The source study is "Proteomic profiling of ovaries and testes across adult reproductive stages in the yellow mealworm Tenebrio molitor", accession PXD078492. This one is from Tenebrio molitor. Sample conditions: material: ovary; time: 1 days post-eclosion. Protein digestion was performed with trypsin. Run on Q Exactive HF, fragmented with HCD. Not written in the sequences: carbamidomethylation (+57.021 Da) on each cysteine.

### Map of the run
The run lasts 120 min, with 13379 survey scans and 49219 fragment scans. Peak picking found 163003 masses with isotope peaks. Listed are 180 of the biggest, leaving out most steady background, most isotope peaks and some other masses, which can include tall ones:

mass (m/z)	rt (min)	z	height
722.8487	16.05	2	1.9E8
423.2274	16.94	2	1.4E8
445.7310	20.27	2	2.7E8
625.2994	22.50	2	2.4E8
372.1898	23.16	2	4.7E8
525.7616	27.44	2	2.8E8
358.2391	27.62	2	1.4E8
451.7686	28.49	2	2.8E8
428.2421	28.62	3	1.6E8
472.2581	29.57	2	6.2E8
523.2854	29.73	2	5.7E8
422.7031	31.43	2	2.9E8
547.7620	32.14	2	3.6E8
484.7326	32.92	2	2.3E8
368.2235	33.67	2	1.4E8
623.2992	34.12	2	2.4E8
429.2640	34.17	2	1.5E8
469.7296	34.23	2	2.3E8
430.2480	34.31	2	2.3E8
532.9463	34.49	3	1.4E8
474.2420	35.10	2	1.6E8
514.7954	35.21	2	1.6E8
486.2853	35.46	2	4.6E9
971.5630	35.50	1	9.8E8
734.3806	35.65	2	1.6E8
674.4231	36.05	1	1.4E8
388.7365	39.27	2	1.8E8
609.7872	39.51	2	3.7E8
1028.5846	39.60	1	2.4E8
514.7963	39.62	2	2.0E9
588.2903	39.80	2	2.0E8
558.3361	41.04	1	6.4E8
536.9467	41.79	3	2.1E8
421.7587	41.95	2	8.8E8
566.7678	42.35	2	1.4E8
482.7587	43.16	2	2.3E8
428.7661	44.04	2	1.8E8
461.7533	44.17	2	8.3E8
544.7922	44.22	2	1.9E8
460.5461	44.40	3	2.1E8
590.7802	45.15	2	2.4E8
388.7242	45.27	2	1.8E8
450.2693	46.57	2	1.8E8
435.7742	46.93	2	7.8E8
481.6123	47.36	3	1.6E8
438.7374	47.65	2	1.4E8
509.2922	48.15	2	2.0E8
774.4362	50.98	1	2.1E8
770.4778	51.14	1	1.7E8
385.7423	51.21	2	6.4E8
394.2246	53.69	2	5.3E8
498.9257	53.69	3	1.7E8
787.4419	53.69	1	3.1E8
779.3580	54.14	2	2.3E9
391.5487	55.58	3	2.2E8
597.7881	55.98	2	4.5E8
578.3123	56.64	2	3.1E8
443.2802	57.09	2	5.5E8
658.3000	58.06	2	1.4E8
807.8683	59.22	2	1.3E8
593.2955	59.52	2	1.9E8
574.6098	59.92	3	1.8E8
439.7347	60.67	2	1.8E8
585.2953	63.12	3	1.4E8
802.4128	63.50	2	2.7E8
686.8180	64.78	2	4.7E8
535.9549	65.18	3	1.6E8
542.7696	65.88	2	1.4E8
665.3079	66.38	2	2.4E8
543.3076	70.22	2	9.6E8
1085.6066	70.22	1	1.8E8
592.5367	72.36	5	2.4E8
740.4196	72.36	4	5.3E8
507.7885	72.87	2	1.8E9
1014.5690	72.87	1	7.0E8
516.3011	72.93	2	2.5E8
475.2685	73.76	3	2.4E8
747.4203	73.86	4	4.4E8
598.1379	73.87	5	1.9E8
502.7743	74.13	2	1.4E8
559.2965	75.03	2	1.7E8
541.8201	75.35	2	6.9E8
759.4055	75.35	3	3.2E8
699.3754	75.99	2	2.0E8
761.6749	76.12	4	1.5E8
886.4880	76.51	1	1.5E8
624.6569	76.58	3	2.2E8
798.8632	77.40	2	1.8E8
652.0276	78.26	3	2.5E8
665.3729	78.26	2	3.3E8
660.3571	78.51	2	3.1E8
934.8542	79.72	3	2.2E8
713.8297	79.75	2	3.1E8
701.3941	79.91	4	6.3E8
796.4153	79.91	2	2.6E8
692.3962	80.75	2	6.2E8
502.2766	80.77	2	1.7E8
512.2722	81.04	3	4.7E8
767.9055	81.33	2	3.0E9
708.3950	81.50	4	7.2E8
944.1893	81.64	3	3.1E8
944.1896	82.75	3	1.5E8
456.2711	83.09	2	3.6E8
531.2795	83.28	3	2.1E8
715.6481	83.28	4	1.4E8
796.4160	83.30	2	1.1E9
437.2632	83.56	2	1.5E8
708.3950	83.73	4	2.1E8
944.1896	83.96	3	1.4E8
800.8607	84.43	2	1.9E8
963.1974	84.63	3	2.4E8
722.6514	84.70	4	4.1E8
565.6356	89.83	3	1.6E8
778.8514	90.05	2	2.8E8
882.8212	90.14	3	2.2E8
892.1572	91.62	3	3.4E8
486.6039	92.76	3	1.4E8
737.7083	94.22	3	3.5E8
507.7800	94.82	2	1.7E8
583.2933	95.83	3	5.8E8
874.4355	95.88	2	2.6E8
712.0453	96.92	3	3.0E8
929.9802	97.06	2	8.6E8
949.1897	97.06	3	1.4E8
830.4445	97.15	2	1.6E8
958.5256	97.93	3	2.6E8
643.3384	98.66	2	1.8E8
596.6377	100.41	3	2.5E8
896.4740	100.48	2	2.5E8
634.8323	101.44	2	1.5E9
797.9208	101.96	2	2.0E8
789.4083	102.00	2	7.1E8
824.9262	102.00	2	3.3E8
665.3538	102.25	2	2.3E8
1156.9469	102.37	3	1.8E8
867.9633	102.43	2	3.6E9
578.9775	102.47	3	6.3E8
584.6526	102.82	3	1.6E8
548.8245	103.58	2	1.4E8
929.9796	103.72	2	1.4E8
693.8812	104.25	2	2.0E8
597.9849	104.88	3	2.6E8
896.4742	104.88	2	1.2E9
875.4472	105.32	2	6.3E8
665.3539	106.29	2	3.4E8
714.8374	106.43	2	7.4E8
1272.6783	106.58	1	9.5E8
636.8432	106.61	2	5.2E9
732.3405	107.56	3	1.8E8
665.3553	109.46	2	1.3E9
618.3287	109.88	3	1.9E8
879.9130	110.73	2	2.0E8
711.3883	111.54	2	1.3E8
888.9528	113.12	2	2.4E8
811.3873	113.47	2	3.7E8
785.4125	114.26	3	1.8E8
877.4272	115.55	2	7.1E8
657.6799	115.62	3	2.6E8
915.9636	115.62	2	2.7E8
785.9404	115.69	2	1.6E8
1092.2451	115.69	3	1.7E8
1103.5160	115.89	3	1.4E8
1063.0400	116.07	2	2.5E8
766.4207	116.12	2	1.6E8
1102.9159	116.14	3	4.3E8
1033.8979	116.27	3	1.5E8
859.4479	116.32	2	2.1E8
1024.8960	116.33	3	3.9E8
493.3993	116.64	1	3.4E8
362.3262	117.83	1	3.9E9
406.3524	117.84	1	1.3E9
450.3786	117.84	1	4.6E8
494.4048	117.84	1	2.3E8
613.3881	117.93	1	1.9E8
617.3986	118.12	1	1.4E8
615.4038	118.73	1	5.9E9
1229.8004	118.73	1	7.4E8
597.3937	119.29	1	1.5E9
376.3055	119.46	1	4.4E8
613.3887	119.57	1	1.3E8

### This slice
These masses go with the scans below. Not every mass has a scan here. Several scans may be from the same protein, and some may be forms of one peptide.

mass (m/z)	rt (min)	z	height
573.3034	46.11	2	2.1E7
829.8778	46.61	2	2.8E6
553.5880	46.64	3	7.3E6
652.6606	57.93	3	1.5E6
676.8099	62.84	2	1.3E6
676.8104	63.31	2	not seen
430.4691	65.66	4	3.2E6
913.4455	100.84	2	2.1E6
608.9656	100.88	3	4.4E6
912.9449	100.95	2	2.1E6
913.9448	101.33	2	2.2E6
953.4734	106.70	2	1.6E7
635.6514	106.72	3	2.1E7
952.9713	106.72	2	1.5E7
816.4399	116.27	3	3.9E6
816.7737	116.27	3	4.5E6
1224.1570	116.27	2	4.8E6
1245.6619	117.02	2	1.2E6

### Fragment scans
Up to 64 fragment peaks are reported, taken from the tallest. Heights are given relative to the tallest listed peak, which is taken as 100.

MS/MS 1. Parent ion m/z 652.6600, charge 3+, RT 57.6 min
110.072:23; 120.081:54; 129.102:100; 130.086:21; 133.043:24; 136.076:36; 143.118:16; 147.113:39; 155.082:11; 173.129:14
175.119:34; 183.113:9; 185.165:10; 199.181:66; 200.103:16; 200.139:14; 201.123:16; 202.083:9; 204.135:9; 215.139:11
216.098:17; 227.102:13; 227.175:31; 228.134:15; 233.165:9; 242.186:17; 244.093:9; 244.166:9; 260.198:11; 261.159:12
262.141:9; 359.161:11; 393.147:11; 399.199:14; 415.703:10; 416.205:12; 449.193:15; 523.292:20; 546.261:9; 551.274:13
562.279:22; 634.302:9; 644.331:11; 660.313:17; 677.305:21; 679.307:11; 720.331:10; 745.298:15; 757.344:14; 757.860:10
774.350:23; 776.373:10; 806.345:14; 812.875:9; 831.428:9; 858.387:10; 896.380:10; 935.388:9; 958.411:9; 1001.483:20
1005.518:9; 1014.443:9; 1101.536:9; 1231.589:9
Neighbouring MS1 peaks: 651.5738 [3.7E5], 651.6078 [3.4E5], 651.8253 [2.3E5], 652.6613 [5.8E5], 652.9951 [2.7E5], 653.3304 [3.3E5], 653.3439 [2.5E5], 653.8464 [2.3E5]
Proposed peptides:
1. LLSQGPETQNLNNFHDK with an M+1 precursor, 99%
Annotation:
y1: 147.113
y2: 262.141
y3: 399.199
y3^2: 200.103
y4: 546.261
y5: 660.313
y6: 774.350
y8: 1001.483
y13^2: 757.344
b2: 227.175
y1-H2O: 129.102
y1-NH3: 130.086
y12-NH3^2: 720.331
y14-NH3^2: 812.875
a2: 199.181
immonium H: 110.072
immonium F: 120.081

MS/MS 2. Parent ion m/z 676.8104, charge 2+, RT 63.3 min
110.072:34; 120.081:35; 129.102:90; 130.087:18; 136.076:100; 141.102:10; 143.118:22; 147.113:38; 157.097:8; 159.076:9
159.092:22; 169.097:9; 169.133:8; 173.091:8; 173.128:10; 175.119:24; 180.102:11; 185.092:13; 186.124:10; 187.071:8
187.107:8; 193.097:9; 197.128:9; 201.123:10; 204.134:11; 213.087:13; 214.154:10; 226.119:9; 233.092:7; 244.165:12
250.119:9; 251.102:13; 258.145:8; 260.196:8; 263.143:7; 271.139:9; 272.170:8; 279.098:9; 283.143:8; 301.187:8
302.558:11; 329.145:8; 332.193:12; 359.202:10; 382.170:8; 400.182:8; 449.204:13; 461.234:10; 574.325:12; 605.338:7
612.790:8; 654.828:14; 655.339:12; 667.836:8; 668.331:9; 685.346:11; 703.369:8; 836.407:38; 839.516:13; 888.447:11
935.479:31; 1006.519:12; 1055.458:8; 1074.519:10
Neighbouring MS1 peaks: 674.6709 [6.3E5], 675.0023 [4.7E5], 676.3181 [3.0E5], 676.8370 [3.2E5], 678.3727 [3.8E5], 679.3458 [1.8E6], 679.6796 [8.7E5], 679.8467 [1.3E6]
Proposed peptides:
1. YDGEWQIEGAGK, 99%
Annotation:
y1: 147.113
y2: 204.134
y4: 332.193
y5: 461.234
y6: 574.325
y8: 888.447
y10: 1074.519
b2: 279.098
y1-H2O: 129.102
y1-NH3: 130.087
y2-H2O: 186.124
y2-NH3: 187.107
y3-NH3: 258.145
y7-NH3: 685.346
a2: 251.102
immonium Y: 136.076
immonium W: 159.092

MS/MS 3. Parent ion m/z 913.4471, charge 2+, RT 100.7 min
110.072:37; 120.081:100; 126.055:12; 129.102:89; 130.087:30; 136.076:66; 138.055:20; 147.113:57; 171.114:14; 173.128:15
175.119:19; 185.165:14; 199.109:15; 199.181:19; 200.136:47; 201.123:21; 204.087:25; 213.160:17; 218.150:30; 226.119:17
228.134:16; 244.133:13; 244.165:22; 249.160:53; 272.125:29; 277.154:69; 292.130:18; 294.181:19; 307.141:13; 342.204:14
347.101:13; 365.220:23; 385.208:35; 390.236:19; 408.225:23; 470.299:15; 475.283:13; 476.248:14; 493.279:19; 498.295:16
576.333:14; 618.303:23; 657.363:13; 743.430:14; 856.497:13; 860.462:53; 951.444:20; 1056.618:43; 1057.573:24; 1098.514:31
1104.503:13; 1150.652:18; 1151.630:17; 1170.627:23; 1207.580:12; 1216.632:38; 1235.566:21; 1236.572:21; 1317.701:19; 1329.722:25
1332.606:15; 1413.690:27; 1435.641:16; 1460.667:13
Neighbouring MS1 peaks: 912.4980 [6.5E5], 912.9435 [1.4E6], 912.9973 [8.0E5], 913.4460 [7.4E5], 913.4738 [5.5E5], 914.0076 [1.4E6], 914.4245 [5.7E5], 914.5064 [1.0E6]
Proposed peptides:
1. IYLAEHFDDLDQFAK with an M+1 precursor, 99%
Annotation:
y1: 147.113
y2: 218.150
y3: 365.220
y4: 493.279
y8: 951.444
y9: 1098.514
y10: 1235.566
y12: 1435.641
b2: 277.154
b3: 390.236
b9: 1104.503
b11: 1332.606
b12: 1460.667
y1-H2O: 129.102
y1-NH3: 130.087
y2-NH3: 201.123
y4-NH3: 476.248
a2: 249.160
immonium H: 110.072
immonium F: 120.081
immonium Y: 136.076
y10+i: 1236.572

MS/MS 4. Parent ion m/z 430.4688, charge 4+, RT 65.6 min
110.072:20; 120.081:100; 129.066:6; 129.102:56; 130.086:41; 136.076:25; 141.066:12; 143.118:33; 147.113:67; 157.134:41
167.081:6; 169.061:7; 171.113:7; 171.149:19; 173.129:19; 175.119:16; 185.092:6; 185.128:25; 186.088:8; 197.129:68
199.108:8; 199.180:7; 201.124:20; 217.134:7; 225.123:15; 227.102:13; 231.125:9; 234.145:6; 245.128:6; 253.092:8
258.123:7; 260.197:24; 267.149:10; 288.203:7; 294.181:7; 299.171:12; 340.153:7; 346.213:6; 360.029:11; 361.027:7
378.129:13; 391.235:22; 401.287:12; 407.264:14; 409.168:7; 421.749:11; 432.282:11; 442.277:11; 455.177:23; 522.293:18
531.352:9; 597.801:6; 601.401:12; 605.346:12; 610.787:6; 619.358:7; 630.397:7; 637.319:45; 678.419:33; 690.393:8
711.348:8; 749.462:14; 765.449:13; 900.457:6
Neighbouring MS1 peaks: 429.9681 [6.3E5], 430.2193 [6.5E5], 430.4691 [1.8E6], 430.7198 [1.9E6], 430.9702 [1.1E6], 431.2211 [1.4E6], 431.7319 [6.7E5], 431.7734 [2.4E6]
Proposed peptides:
1. IANPEFFEDKHPFK, 99%
Annotation:
y1: 147.113
y2: 294.181
y3: 391.235
y7: 900.457
y9^2: 597.801
b2: 185.128
b3: 299.171
y1-H2O: 129.102
y1-NH3: 130.086
a2: 157.134
immonium H: 110.072
immonium F: 120.081

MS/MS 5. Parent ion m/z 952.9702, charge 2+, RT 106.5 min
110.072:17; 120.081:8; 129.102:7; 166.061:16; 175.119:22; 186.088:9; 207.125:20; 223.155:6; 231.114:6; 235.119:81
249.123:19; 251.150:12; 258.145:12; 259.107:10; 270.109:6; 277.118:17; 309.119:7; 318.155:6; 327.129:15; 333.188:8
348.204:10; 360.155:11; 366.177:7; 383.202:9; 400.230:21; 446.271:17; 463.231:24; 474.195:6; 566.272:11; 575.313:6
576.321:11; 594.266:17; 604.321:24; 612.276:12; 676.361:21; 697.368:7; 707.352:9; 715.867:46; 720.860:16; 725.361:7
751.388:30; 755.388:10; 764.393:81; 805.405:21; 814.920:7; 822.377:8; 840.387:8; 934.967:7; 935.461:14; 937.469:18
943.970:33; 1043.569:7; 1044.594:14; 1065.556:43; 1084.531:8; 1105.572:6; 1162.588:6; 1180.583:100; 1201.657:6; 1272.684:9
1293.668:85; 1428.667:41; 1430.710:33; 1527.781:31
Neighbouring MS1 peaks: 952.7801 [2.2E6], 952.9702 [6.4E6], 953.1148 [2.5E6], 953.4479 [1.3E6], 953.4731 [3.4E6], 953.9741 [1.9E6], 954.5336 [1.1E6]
Proposed peptides:
1. EFTPHLDIFETELSAR, 99%
Annotation:
y1: 175.119
y3: 333.188
y4: 446.271
y5: 575.313
y6: 676.361
y7: 805.405
y9: 1065.556
y10: 1180.583
y11: 1293.668
y12^2: 715.867
y13: 1527.781
y13^2: 764.393
y14^2: 814.920
b2: 277.118
b5: 612.276
b6: 725.361
b7: 840.387
y13-H2O^2: 755.388
b2-H2O: 259.107
b3-H2O: 360.155
b5-H2O: 594.266
b6-H2O: 707.352
b7-H2O: 822.377
b8-H2O: 935.461
a2: 249.123
a6: 697.368
parent-H2O^2: 943.970
PH-CO internal: 207.125
HL-CO internal: 223.155
PH internal: 235.119
HL internal: 251.150
PHL internal: 348.204
HLD internal: 366.177
PHLD internal: 463.231
immonium H: 110.072
immonium F: 120.081

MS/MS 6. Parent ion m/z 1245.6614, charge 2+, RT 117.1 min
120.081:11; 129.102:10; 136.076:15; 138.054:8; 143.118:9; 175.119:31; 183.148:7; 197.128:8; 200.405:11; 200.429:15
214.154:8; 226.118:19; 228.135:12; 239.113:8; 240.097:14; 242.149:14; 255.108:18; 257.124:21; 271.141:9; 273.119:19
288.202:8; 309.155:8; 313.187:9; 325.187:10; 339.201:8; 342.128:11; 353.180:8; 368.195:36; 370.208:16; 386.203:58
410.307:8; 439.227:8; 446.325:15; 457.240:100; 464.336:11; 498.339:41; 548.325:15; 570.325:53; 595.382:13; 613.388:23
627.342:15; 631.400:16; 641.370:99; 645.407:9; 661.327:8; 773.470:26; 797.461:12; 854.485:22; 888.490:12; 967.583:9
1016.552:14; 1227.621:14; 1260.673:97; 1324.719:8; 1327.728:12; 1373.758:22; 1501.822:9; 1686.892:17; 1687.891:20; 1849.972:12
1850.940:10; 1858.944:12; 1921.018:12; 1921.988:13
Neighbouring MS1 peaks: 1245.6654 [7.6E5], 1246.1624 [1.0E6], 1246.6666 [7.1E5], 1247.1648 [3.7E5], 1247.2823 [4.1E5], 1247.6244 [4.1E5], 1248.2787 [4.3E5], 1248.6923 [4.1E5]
Proposed peptides:
1. [Carbamyl]-AGTIAIAYGQQLPFGADQFPLLR, 90%
Annotation:
y1: 175.119
y2: 288.202
y4: 498.339
y5: 645.407
y6: 773.470
y7: 888.490
y9: 1016.552
y11: 1260.673
y12: 1373.758
y13: 1501.822
y15: 1686.892
y16: 1849.972
b3: 273.119
b4: 386.203
b5: 457.240
b6: 570.325
b3-H2O: 255.108
b4-H2O: 368.195
b5-H2O: 439.227
QL-CO internal: 214.154
QL internal: 242.149
QQ internal: 257.124
QLP internal: 339.201
QQL internal: 370.208
immonium F: 120.081
immonium Y: 136.076
y15+i: 1687.891

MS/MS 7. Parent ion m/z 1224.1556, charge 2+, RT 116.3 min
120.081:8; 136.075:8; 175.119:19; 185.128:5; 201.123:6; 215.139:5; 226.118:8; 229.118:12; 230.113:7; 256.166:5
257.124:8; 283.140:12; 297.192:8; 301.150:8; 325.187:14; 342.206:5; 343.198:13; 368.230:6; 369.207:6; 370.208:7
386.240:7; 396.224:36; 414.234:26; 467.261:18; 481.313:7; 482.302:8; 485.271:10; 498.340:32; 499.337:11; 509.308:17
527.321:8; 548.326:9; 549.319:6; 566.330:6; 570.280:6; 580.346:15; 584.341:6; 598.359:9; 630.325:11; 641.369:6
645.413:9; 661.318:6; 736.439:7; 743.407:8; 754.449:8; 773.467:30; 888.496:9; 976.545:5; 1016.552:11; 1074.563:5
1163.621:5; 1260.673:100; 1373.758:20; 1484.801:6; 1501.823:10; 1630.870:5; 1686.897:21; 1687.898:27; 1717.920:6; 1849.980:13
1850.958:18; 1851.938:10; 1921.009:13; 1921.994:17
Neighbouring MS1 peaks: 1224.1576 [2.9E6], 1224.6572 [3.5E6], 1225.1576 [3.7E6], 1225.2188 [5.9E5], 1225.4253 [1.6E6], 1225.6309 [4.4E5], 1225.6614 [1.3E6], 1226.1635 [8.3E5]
Compared with scan 6, this peptide measures about 43.01 Da lighter. Recurring here: scan 6's y5, y6, y7, y9, y11, y12, y13 and y15. Shifted by that mass: that scan's b3 to 230.113, b4 to 343.198, b5 to 414.234, b6 to 527.321.
Proposed peptides:
1. AGTIAIAYGQQLPFGADQFPLLR, 99%
Annotation:
y1: 175.119
y4: 498.340
y5: 645.413
y6: 773.467
y7: 888.496
y9: 1016.552
y10: 1163.621
y11: 1260.673
y12: 1373.758
y13: 1501.823
y15: 1686.897
y17: 1921.009
b3: 230.113
b4: 343.198
b5: 414.234
b6: 527.321
b7: 598.359
b11: 1074.563
y4-NH3: 481.313
y13-NH3: 1484.801
b4-H2O: 325.187
b5-H2O: 396.224
b6-H2O: 509.308
b7-H2O: 580.346
b8-H2O: 743.407
a5: 386.240
IA internal: 185.128
TI internal: 215.139
AIA internal: 256.166
QQ internal: 257.124
QQL internal: 370.208
QQLP internal: 467.261
immonium F: 120.081
immonium Y: 136.075
y15+i: 1687.898

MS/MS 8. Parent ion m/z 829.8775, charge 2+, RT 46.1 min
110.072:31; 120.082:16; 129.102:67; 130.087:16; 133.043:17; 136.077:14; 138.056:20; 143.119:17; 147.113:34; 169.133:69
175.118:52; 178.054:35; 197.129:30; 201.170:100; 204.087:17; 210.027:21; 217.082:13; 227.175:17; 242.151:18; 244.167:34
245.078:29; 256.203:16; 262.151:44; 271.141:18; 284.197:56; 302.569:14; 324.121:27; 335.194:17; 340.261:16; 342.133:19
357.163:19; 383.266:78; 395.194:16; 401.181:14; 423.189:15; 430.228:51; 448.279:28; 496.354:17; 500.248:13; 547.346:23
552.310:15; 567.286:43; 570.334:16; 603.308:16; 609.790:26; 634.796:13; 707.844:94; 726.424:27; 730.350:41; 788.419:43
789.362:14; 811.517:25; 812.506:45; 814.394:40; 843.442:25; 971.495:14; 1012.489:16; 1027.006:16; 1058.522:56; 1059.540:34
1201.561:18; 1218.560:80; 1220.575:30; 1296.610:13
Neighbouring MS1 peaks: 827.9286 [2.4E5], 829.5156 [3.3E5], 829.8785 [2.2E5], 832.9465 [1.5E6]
Proposed peptides:
1. EDPVCSQIYHGPEK, 99%
Annotation:
y1: 147.113
y4: 430.228
y5: 567.286
y6: 730.350
y7: 843.442
y8: 971.495
y9: 1058.522
y10: 1218.560
y10^2: 609.790
y12^2: 707.844
b2: 245.078
b3: 342.133
y1-H2O: 129.102
y1-NH3: 130.087
b3-H2O: 324.121
b4-H2O: 423.189
a2: 217.082
PVC internal: 357.163
immonium H: 110.072
immonium C(cam): 133.043
immonium Y: 136.077

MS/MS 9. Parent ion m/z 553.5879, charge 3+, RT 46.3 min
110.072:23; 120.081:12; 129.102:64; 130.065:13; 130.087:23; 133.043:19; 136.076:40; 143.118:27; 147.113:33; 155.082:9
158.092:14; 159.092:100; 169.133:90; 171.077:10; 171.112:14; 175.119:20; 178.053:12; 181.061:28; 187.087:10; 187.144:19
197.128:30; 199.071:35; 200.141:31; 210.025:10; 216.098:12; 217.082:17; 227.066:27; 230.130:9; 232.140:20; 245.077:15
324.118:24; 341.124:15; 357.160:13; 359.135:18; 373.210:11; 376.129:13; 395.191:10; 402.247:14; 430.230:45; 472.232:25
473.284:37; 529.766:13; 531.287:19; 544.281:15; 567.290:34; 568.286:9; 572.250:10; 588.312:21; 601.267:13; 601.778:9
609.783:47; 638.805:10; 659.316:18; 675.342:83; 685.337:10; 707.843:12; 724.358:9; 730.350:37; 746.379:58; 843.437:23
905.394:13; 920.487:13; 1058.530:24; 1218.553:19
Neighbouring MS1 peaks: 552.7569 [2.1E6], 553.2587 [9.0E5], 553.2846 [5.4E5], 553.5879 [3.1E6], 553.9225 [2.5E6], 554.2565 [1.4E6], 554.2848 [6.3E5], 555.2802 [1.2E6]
Same neutral mass as scan 8, in a different charge state and at about the same time. Shared peaks include that scan's y4, y5, y6, y7, y9, y10, y10^2 and y12^2.
Proposed peptides:
1. EDPVCSQIYHGPEK, 99%
Annotation:
y1: 147.113
y3: 373.210
y4: 430.230
y5: 567.290
y6: 730.350
y7: 843.437
y9: 1058.530
y9^2: 529.766
y10: 1218.553
y10^2: 609.783
y11^2: 659.316
y12^2: 707.843
y12^3: 472.232
b2: 245.077
y1-H2O: 129.102
y1-NH3: 130.087
y10-NH3^2: 601.267
b2-H2O: 227.066
b3-H2O: 324.118
a2: 217.082
PVC internal: 357.160
CSQ internal: 376.129
PVCSQ internal: 572.250
PVCSQI internal: 685.337
immonium H: 110.072
immonium C(cam): 133.043
immonium Y: 136.076

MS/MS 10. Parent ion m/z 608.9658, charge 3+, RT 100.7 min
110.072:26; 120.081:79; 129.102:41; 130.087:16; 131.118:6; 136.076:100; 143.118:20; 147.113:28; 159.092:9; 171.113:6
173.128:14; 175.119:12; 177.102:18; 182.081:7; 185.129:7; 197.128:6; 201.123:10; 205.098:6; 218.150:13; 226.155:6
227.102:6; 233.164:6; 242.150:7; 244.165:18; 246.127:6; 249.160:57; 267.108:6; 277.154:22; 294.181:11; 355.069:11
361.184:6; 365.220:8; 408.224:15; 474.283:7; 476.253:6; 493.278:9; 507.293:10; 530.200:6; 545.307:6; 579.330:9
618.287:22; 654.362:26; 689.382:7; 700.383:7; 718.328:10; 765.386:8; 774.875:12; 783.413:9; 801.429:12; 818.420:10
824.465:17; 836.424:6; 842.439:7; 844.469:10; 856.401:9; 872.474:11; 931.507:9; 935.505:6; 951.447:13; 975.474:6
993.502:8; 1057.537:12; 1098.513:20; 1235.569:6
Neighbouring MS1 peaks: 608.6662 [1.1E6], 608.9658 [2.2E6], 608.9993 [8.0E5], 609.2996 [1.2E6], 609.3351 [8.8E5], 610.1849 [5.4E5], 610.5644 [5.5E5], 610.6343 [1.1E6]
Proposed peptides:
1. IYLAEHFDDLDQFAK, 99%
Annotation:
y1: 147.113
y2: 218.150
y3: 365.220
y4: 493.278
y7: 836.424
y8: 951.447
y9: 1098.513
y10: 1235.569
y10^2: 618.287
y12^2: 718.328
y13^2: 774.875
y14^2: 856.401
b2: 277.154
y1-H2O: 129.102
y1-NH3: 130.087
y2-NH3: 201.123
y4-NH3: 476.253
a2: 249.160
LA internal: 185.129
EH internal: 267.108
immonium H: 110.072
immonium F: 120.081
immonium Y: 136.076

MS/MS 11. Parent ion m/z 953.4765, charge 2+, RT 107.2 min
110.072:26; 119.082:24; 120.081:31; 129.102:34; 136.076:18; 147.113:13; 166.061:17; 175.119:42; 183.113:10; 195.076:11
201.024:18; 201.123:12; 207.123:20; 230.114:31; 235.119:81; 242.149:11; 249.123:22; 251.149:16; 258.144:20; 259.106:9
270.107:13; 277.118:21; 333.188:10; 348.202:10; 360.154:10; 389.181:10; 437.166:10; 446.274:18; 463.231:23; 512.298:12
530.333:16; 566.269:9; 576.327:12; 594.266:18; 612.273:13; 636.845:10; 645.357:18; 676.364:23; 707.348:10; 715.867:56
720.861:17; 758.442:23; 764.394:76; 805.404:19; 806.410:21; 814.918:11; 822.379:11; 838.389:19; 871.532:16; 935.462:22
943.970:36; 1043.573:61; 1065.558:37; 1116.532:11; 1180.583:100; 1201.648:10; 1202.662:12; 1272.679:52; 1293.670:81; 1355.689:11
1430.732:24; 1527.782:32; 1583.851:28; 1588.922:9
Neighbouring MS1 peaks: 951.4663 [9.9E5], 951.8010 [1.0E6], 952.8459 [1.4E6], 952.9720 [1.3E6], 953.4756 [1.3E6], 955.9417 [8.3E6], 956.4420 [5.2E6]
Proposed peptides:
1. EFTPHLDIFETELSAR with an M+1 precursor, 99%
Annotation:
y1: 175.119
y3: 333.188
y4: 446.274
y6: 676.364
y7: 805.404
y9: 1065.558
y10: 1180.583
y11: 1293.670
y12: 1430.732
y12^2: 715.867
y13: 1527.782
y13^2: 764.394
y14^2: 814.918
b2: 277.118
b5: 612.273
y14-NH3^2: 806.410
b2-H2O: 259.106
b3-H2O: 360.154
b5-H2O: 594.266
b6-H2O: 707.348
b7-H2O: 822.379
b8-H2O: 935.462
a2: 249.123
parent-H2O^2: 943.970
LS-H2O internal: 183.113
LS internal: 201.123
PH-CO internal: 207.123
PH internal: 235.119
HL internal: 251.149
PHL internal: 348.202
PHLD internal: 463.231
immonium H: 110.072
immonium F: 120.081

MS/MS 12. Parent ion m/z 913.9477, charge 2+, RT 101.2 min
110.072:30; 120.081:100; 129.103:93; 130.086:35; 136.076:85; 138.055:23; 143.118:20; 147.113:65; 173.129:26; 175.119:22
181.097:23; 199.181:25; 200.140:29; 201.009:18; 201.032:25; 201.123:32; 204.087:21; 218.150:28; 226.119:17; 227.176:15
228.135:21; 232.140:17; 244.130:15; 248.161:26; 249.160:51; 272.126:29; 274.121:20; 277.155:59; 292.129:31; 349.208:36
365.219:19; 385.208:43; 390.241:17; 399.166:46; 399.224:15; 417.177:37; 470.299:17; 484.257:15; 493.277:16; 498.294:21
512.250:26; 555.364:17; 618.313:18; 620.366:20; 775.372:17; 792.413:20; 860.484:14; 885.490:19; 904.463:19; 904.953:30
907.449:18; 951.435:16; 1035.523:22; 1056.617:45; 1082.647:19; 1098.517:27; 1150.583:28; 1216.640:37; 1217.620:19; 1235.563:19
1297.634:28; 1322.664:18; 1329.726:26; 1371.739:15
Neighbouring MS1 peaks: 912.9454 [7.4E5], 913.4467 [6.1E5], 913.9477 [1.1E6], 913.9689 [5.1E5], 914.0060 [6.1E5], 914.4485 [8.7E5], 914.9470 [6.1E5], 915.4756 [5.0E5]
Proposed peptides:
1. IYLAEHFDDLDQFAK with an M+2 precursor, 99%
Annotation:
y1: 147.113
y2: 218.150
y3: 365.219
y4: 493.277
y8: 951.435
y9: 1098.517
y10: 1235.563
b2: 277.155
b3: 390.241
y1-H2O: 129.103
y1-NH3: 130.086
y2-H2O: 200.140
y2-NH3: 201.123
a2: 249.160
immonium H: 110.072
immonium F: 120.081
immonium Y: 136.076

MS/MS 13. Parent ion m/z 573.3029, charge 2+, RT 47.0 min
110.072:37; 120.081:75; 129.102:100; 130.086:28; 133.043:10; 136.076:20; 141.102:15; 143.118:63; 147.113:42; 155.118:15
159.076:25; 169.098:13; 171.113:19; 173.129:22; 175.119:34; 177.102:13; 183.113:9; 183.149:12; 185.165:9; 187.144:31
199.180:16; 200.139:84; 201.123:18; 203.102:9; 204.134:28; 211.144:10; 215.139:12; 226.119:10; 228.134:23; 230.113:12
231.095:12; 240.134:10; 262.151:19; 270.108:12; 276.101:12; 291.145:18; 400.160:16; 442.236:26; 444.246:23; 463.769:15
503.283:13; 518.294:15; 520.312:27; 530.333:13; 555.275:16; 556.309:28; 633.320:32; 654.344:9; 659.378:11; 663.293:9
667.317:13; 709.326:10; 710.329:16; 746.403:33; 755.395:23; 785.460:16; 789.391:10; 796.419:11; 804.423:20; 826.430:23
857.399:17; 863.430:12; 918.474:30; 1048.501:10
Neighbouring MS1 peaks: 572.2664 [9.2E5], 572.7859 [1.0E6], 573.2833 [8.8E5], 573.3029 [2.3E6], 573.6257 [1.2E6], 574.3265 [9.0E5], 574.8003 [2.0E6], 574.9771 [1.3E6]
Proposed peptides:
1. APLIDNPNYK with an M+1 precursor, 40%
Annotation:
y1: 147.113
y7: 863.430
b2: 169.098
y1-H2O: 129.102
y1-NH3: 130.086
a2: 141.102
immonium Y: 136.076

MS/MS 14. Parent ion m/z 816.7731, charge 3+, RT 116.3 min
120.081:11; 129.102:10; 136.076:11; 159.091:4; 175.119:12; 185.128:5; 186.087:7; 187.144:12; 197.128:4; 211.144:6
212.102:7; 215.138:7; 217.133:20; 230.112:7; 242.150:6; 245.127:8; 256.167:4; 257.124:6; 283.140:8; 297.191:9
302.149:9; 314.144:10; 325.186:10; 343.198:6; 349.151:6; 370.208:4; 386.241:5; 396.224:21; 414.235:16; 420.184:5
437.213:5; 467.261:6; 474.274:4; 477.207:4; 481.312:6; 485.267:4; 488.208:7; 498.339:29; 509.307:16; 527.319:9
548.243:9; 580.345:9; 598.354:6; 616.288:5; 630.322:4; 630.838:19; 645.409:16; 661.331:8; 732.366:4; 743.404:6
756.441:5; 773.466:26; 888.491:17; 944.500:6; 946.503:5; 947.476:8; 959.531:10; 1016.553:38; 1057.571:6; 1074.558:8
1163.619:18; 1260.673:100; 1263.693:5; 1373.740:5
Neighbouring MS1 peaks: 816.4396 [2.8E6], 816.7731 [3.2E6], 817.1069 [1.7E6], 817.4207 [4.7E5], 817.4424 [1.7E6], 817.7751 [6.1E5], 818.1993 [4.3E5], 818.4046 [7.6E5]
Proposed peptides:
1. AGTIAIAYGQQLPFGADQFPLLR with an M+1 precursor, 99%
Annotation:
y1: 175.119
y4: 498.339
y5: 645.409
y6: 773.466
y7: 888.491
y8: 959.531
y9: 1016.553
y10: 1163.619
y11: 1260.673
y11^2: 630.838
b3: 230.112
b4: 343.198
b5: 414.235
b6: 527.319
b7: 598.354
b10: 946.503
b11: 1074.558
y4-NH3: 481.312
y6-NH3: 756.441
b3-H2O: 212.102
b4-H2O: 325.186
b5-H2O: 396.224
b6-H2O: 509.307
b7-H2O: 580.345
b8-H2O: 743.404
a5: 386.241
IA internal: 185.128
GQ internal: 186.087
TI-CO internal: 187.144
TI-H2O internal: 197.128
LP internal: 211.144
TI internal: 215.138
PF-CO internal: 217.133
QL internal: 242.150
PF internal: 245.127
AIA internal: 256.167
QQ internal: 257.124
PFG internal: 302.149
GQQ internal: 314.144
YGQ internal: 349.151
QQL internal: 370.208
AYGQ internal: 420.184
QQLP internal: 467.261
YGQQ internal: 477.207
immonium F: 120.081
immonium Y: 136.076

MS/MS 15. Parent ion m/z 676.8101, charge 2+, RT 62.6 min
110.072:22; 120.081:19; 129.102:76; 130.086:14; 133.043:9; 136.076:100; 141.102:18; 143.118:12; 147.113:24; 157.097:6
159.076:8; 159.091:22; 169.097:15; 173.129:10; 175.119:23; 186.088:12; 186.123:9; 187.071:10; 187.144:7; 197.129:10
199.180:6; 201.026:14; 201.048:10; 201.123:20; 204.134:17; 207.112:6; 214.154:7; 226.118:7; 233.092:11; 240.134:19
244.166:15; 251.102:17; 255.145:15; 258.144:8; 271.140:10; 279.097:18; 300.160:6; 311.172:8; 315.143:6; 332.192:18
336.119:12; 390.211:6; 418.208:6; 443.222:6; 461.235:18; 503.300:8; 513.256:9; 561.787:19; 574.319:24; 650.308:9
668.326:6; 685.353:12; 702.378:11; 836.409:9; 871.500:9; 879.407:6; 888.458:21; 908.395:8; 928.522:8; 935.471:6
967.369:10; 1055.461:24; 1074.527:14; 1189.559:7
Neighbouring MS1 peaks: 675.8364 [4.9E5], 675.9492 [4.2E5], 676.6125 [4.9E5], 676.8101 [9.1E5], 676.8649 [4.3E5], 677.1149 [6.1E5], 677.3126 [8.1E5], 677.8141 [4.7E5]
Same precursor as scan 2. The peaks in common include that scan's b2, y1, y2, y4, y5, y6, y8 and y10.
Proposed peptides:
1. YDGEWQIEGAGK, 99%
Annotation:
y1: 147.113
y2: 204.134
y4: 332.192
y5: 461.235
y6: 574.319
y7: 702.378
y8: 888.458
y10: 1074.527
b2: 279.097
b3: 336.119
y1-H2O: 129.102
y1-NH3: 130.086
y2-H2O: 186.123
y3-NH3: 258.144
y5-H2O: 443.222
y7-NH3: 685.353
a2: 251.102
GAG internal: 186.088
immonium Y: 136.076
immonium W: 159.091

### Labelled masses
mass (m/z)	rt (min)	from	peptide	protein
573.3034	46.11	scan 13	APLIDNPNYK with an M+1 precursor (only a guess)	Endonuclease/exonuclease/phosphatase domain-containing protein (A0A8J6H4U7), if the peptide is right
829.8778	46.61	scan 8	EDPVCSQIYHGPEK	2-(3-amino-3-carboxypropyl)histidine synthase subunit 1 (A0A8J6L7H7)
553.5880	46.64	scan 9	EDPVCSQIYHGPEK	2-(3-amino-3-carboxypropyl)histidine synthase subunit 1 (A0A8J6L7H7)
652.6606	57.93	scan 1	LLSQGPETQNLNNFHDK with an M+1 precursor	Endonuclease/exonuclease/phosphatase domain-containing protein (A0A8J6H4U7)
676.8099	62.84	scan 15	YDGEWQIEGAGK	Endonuclease/exonuclease/phosphatase domain-containing protein (A0A8J6H4U7)
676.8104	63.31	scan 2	YDGEWQIEGAGK	Endonuclease/exonuclease/phosphatase domain-containing protein (A0A8J6H4U7)
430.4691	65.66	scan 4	IANPEFFEDKHPFK	Endonuclease/exonuclease/phosphatase domain-containing protein (A0A8J6H4U7)
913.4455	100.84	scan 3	IYLAEHFDDLDQFAK with an M+1 precursor	Endonuclease/exonuclease/phosphatase domain-containing protein (A0A8J6H4U7)
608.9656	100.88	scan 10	IYLAEHFDDLDQFAK	Endonuclease/exonuclease/phosphatase domain-containing protein (A0A8J6H4U7)
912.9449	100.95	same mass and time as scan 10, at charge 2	IYLAEHFDDLDQFAK	Endonuclease/exonuclease/phosphatase domain-containing protein (A0A8J6H4U7)
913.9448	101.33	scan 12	IYLAEHFDDLDQFAK with an M+2 precursor	Endonuclease/exonuclease/phosphatase domain-containing protein (A0A8J6H4U7)
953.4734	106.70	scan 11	EFTPHLDIFETELSAR with an M+1 precursor	2-(3-amino-3-carboxypropyl)histidine synthase subunit 1 (A0A8J6L7H7)
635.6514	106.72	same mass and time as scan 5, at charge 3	EFTPHLDIFETELSAR	2-(3-amino-3-carboxypropyl)histidine synthase subunit 1 (A0A8J6L7H7)
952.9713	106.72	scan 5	EFTPHLDIFETELSAR	2-(3-amino-3-carboxypropyl)histidine synthase subunit 1 (A0A8J6L7H7)
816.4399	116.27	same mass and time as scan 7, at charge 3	AGTIAIAYGQQLPFGADQFPLLR	2-(3-amino-3-carboxypropyl)histidine synthase subunit 1 (A0A8J6L7H7)
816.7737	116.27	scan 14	AGTIAIAYGQQLPFGADQFPLLR with an M+1 precursor	2-(3-amino-3-carboxypropyl)histidine synthase subunit 1 (A0A8J6L7H7)
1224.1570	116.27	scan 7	AGTIAIAYGQQLPFGADQFPLLR	2-(3-amino-3-carboxypropyl)histidine synthase subunit 1 (A0A8J6L7H7)
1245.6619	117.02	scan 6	[Carbamyl]-AGTIAIAYGQQLPFGADQFPLLR	2-(3-amino-3-carboxypropyl)histidine synthase subunit 1 (A0A8J6L7H7)

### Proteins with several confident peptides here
- Scans 1, 2, 3, 4, 10, 12 and 15: 4 peptides of Endonuclease/exonuclease/phosphatase domain-containing protein (GEV33_014666, A0A8J6H4U7). These scans cover residues 290-304, 323-334, 390-406 and 626-639 of its 817 residues. Scan 13 may belong here too.
- Scans 5, 6, 7, 8, 9, 11 and 14: 3 peptides of 2-(3-amino-3-carboxypropyl)histidine synthase subunit 1 (GEV33_009815, A0A8J6L7H7). These scans cover residues 2581-2596, 2620-2642 and 2650-2663 of its 3483 residues.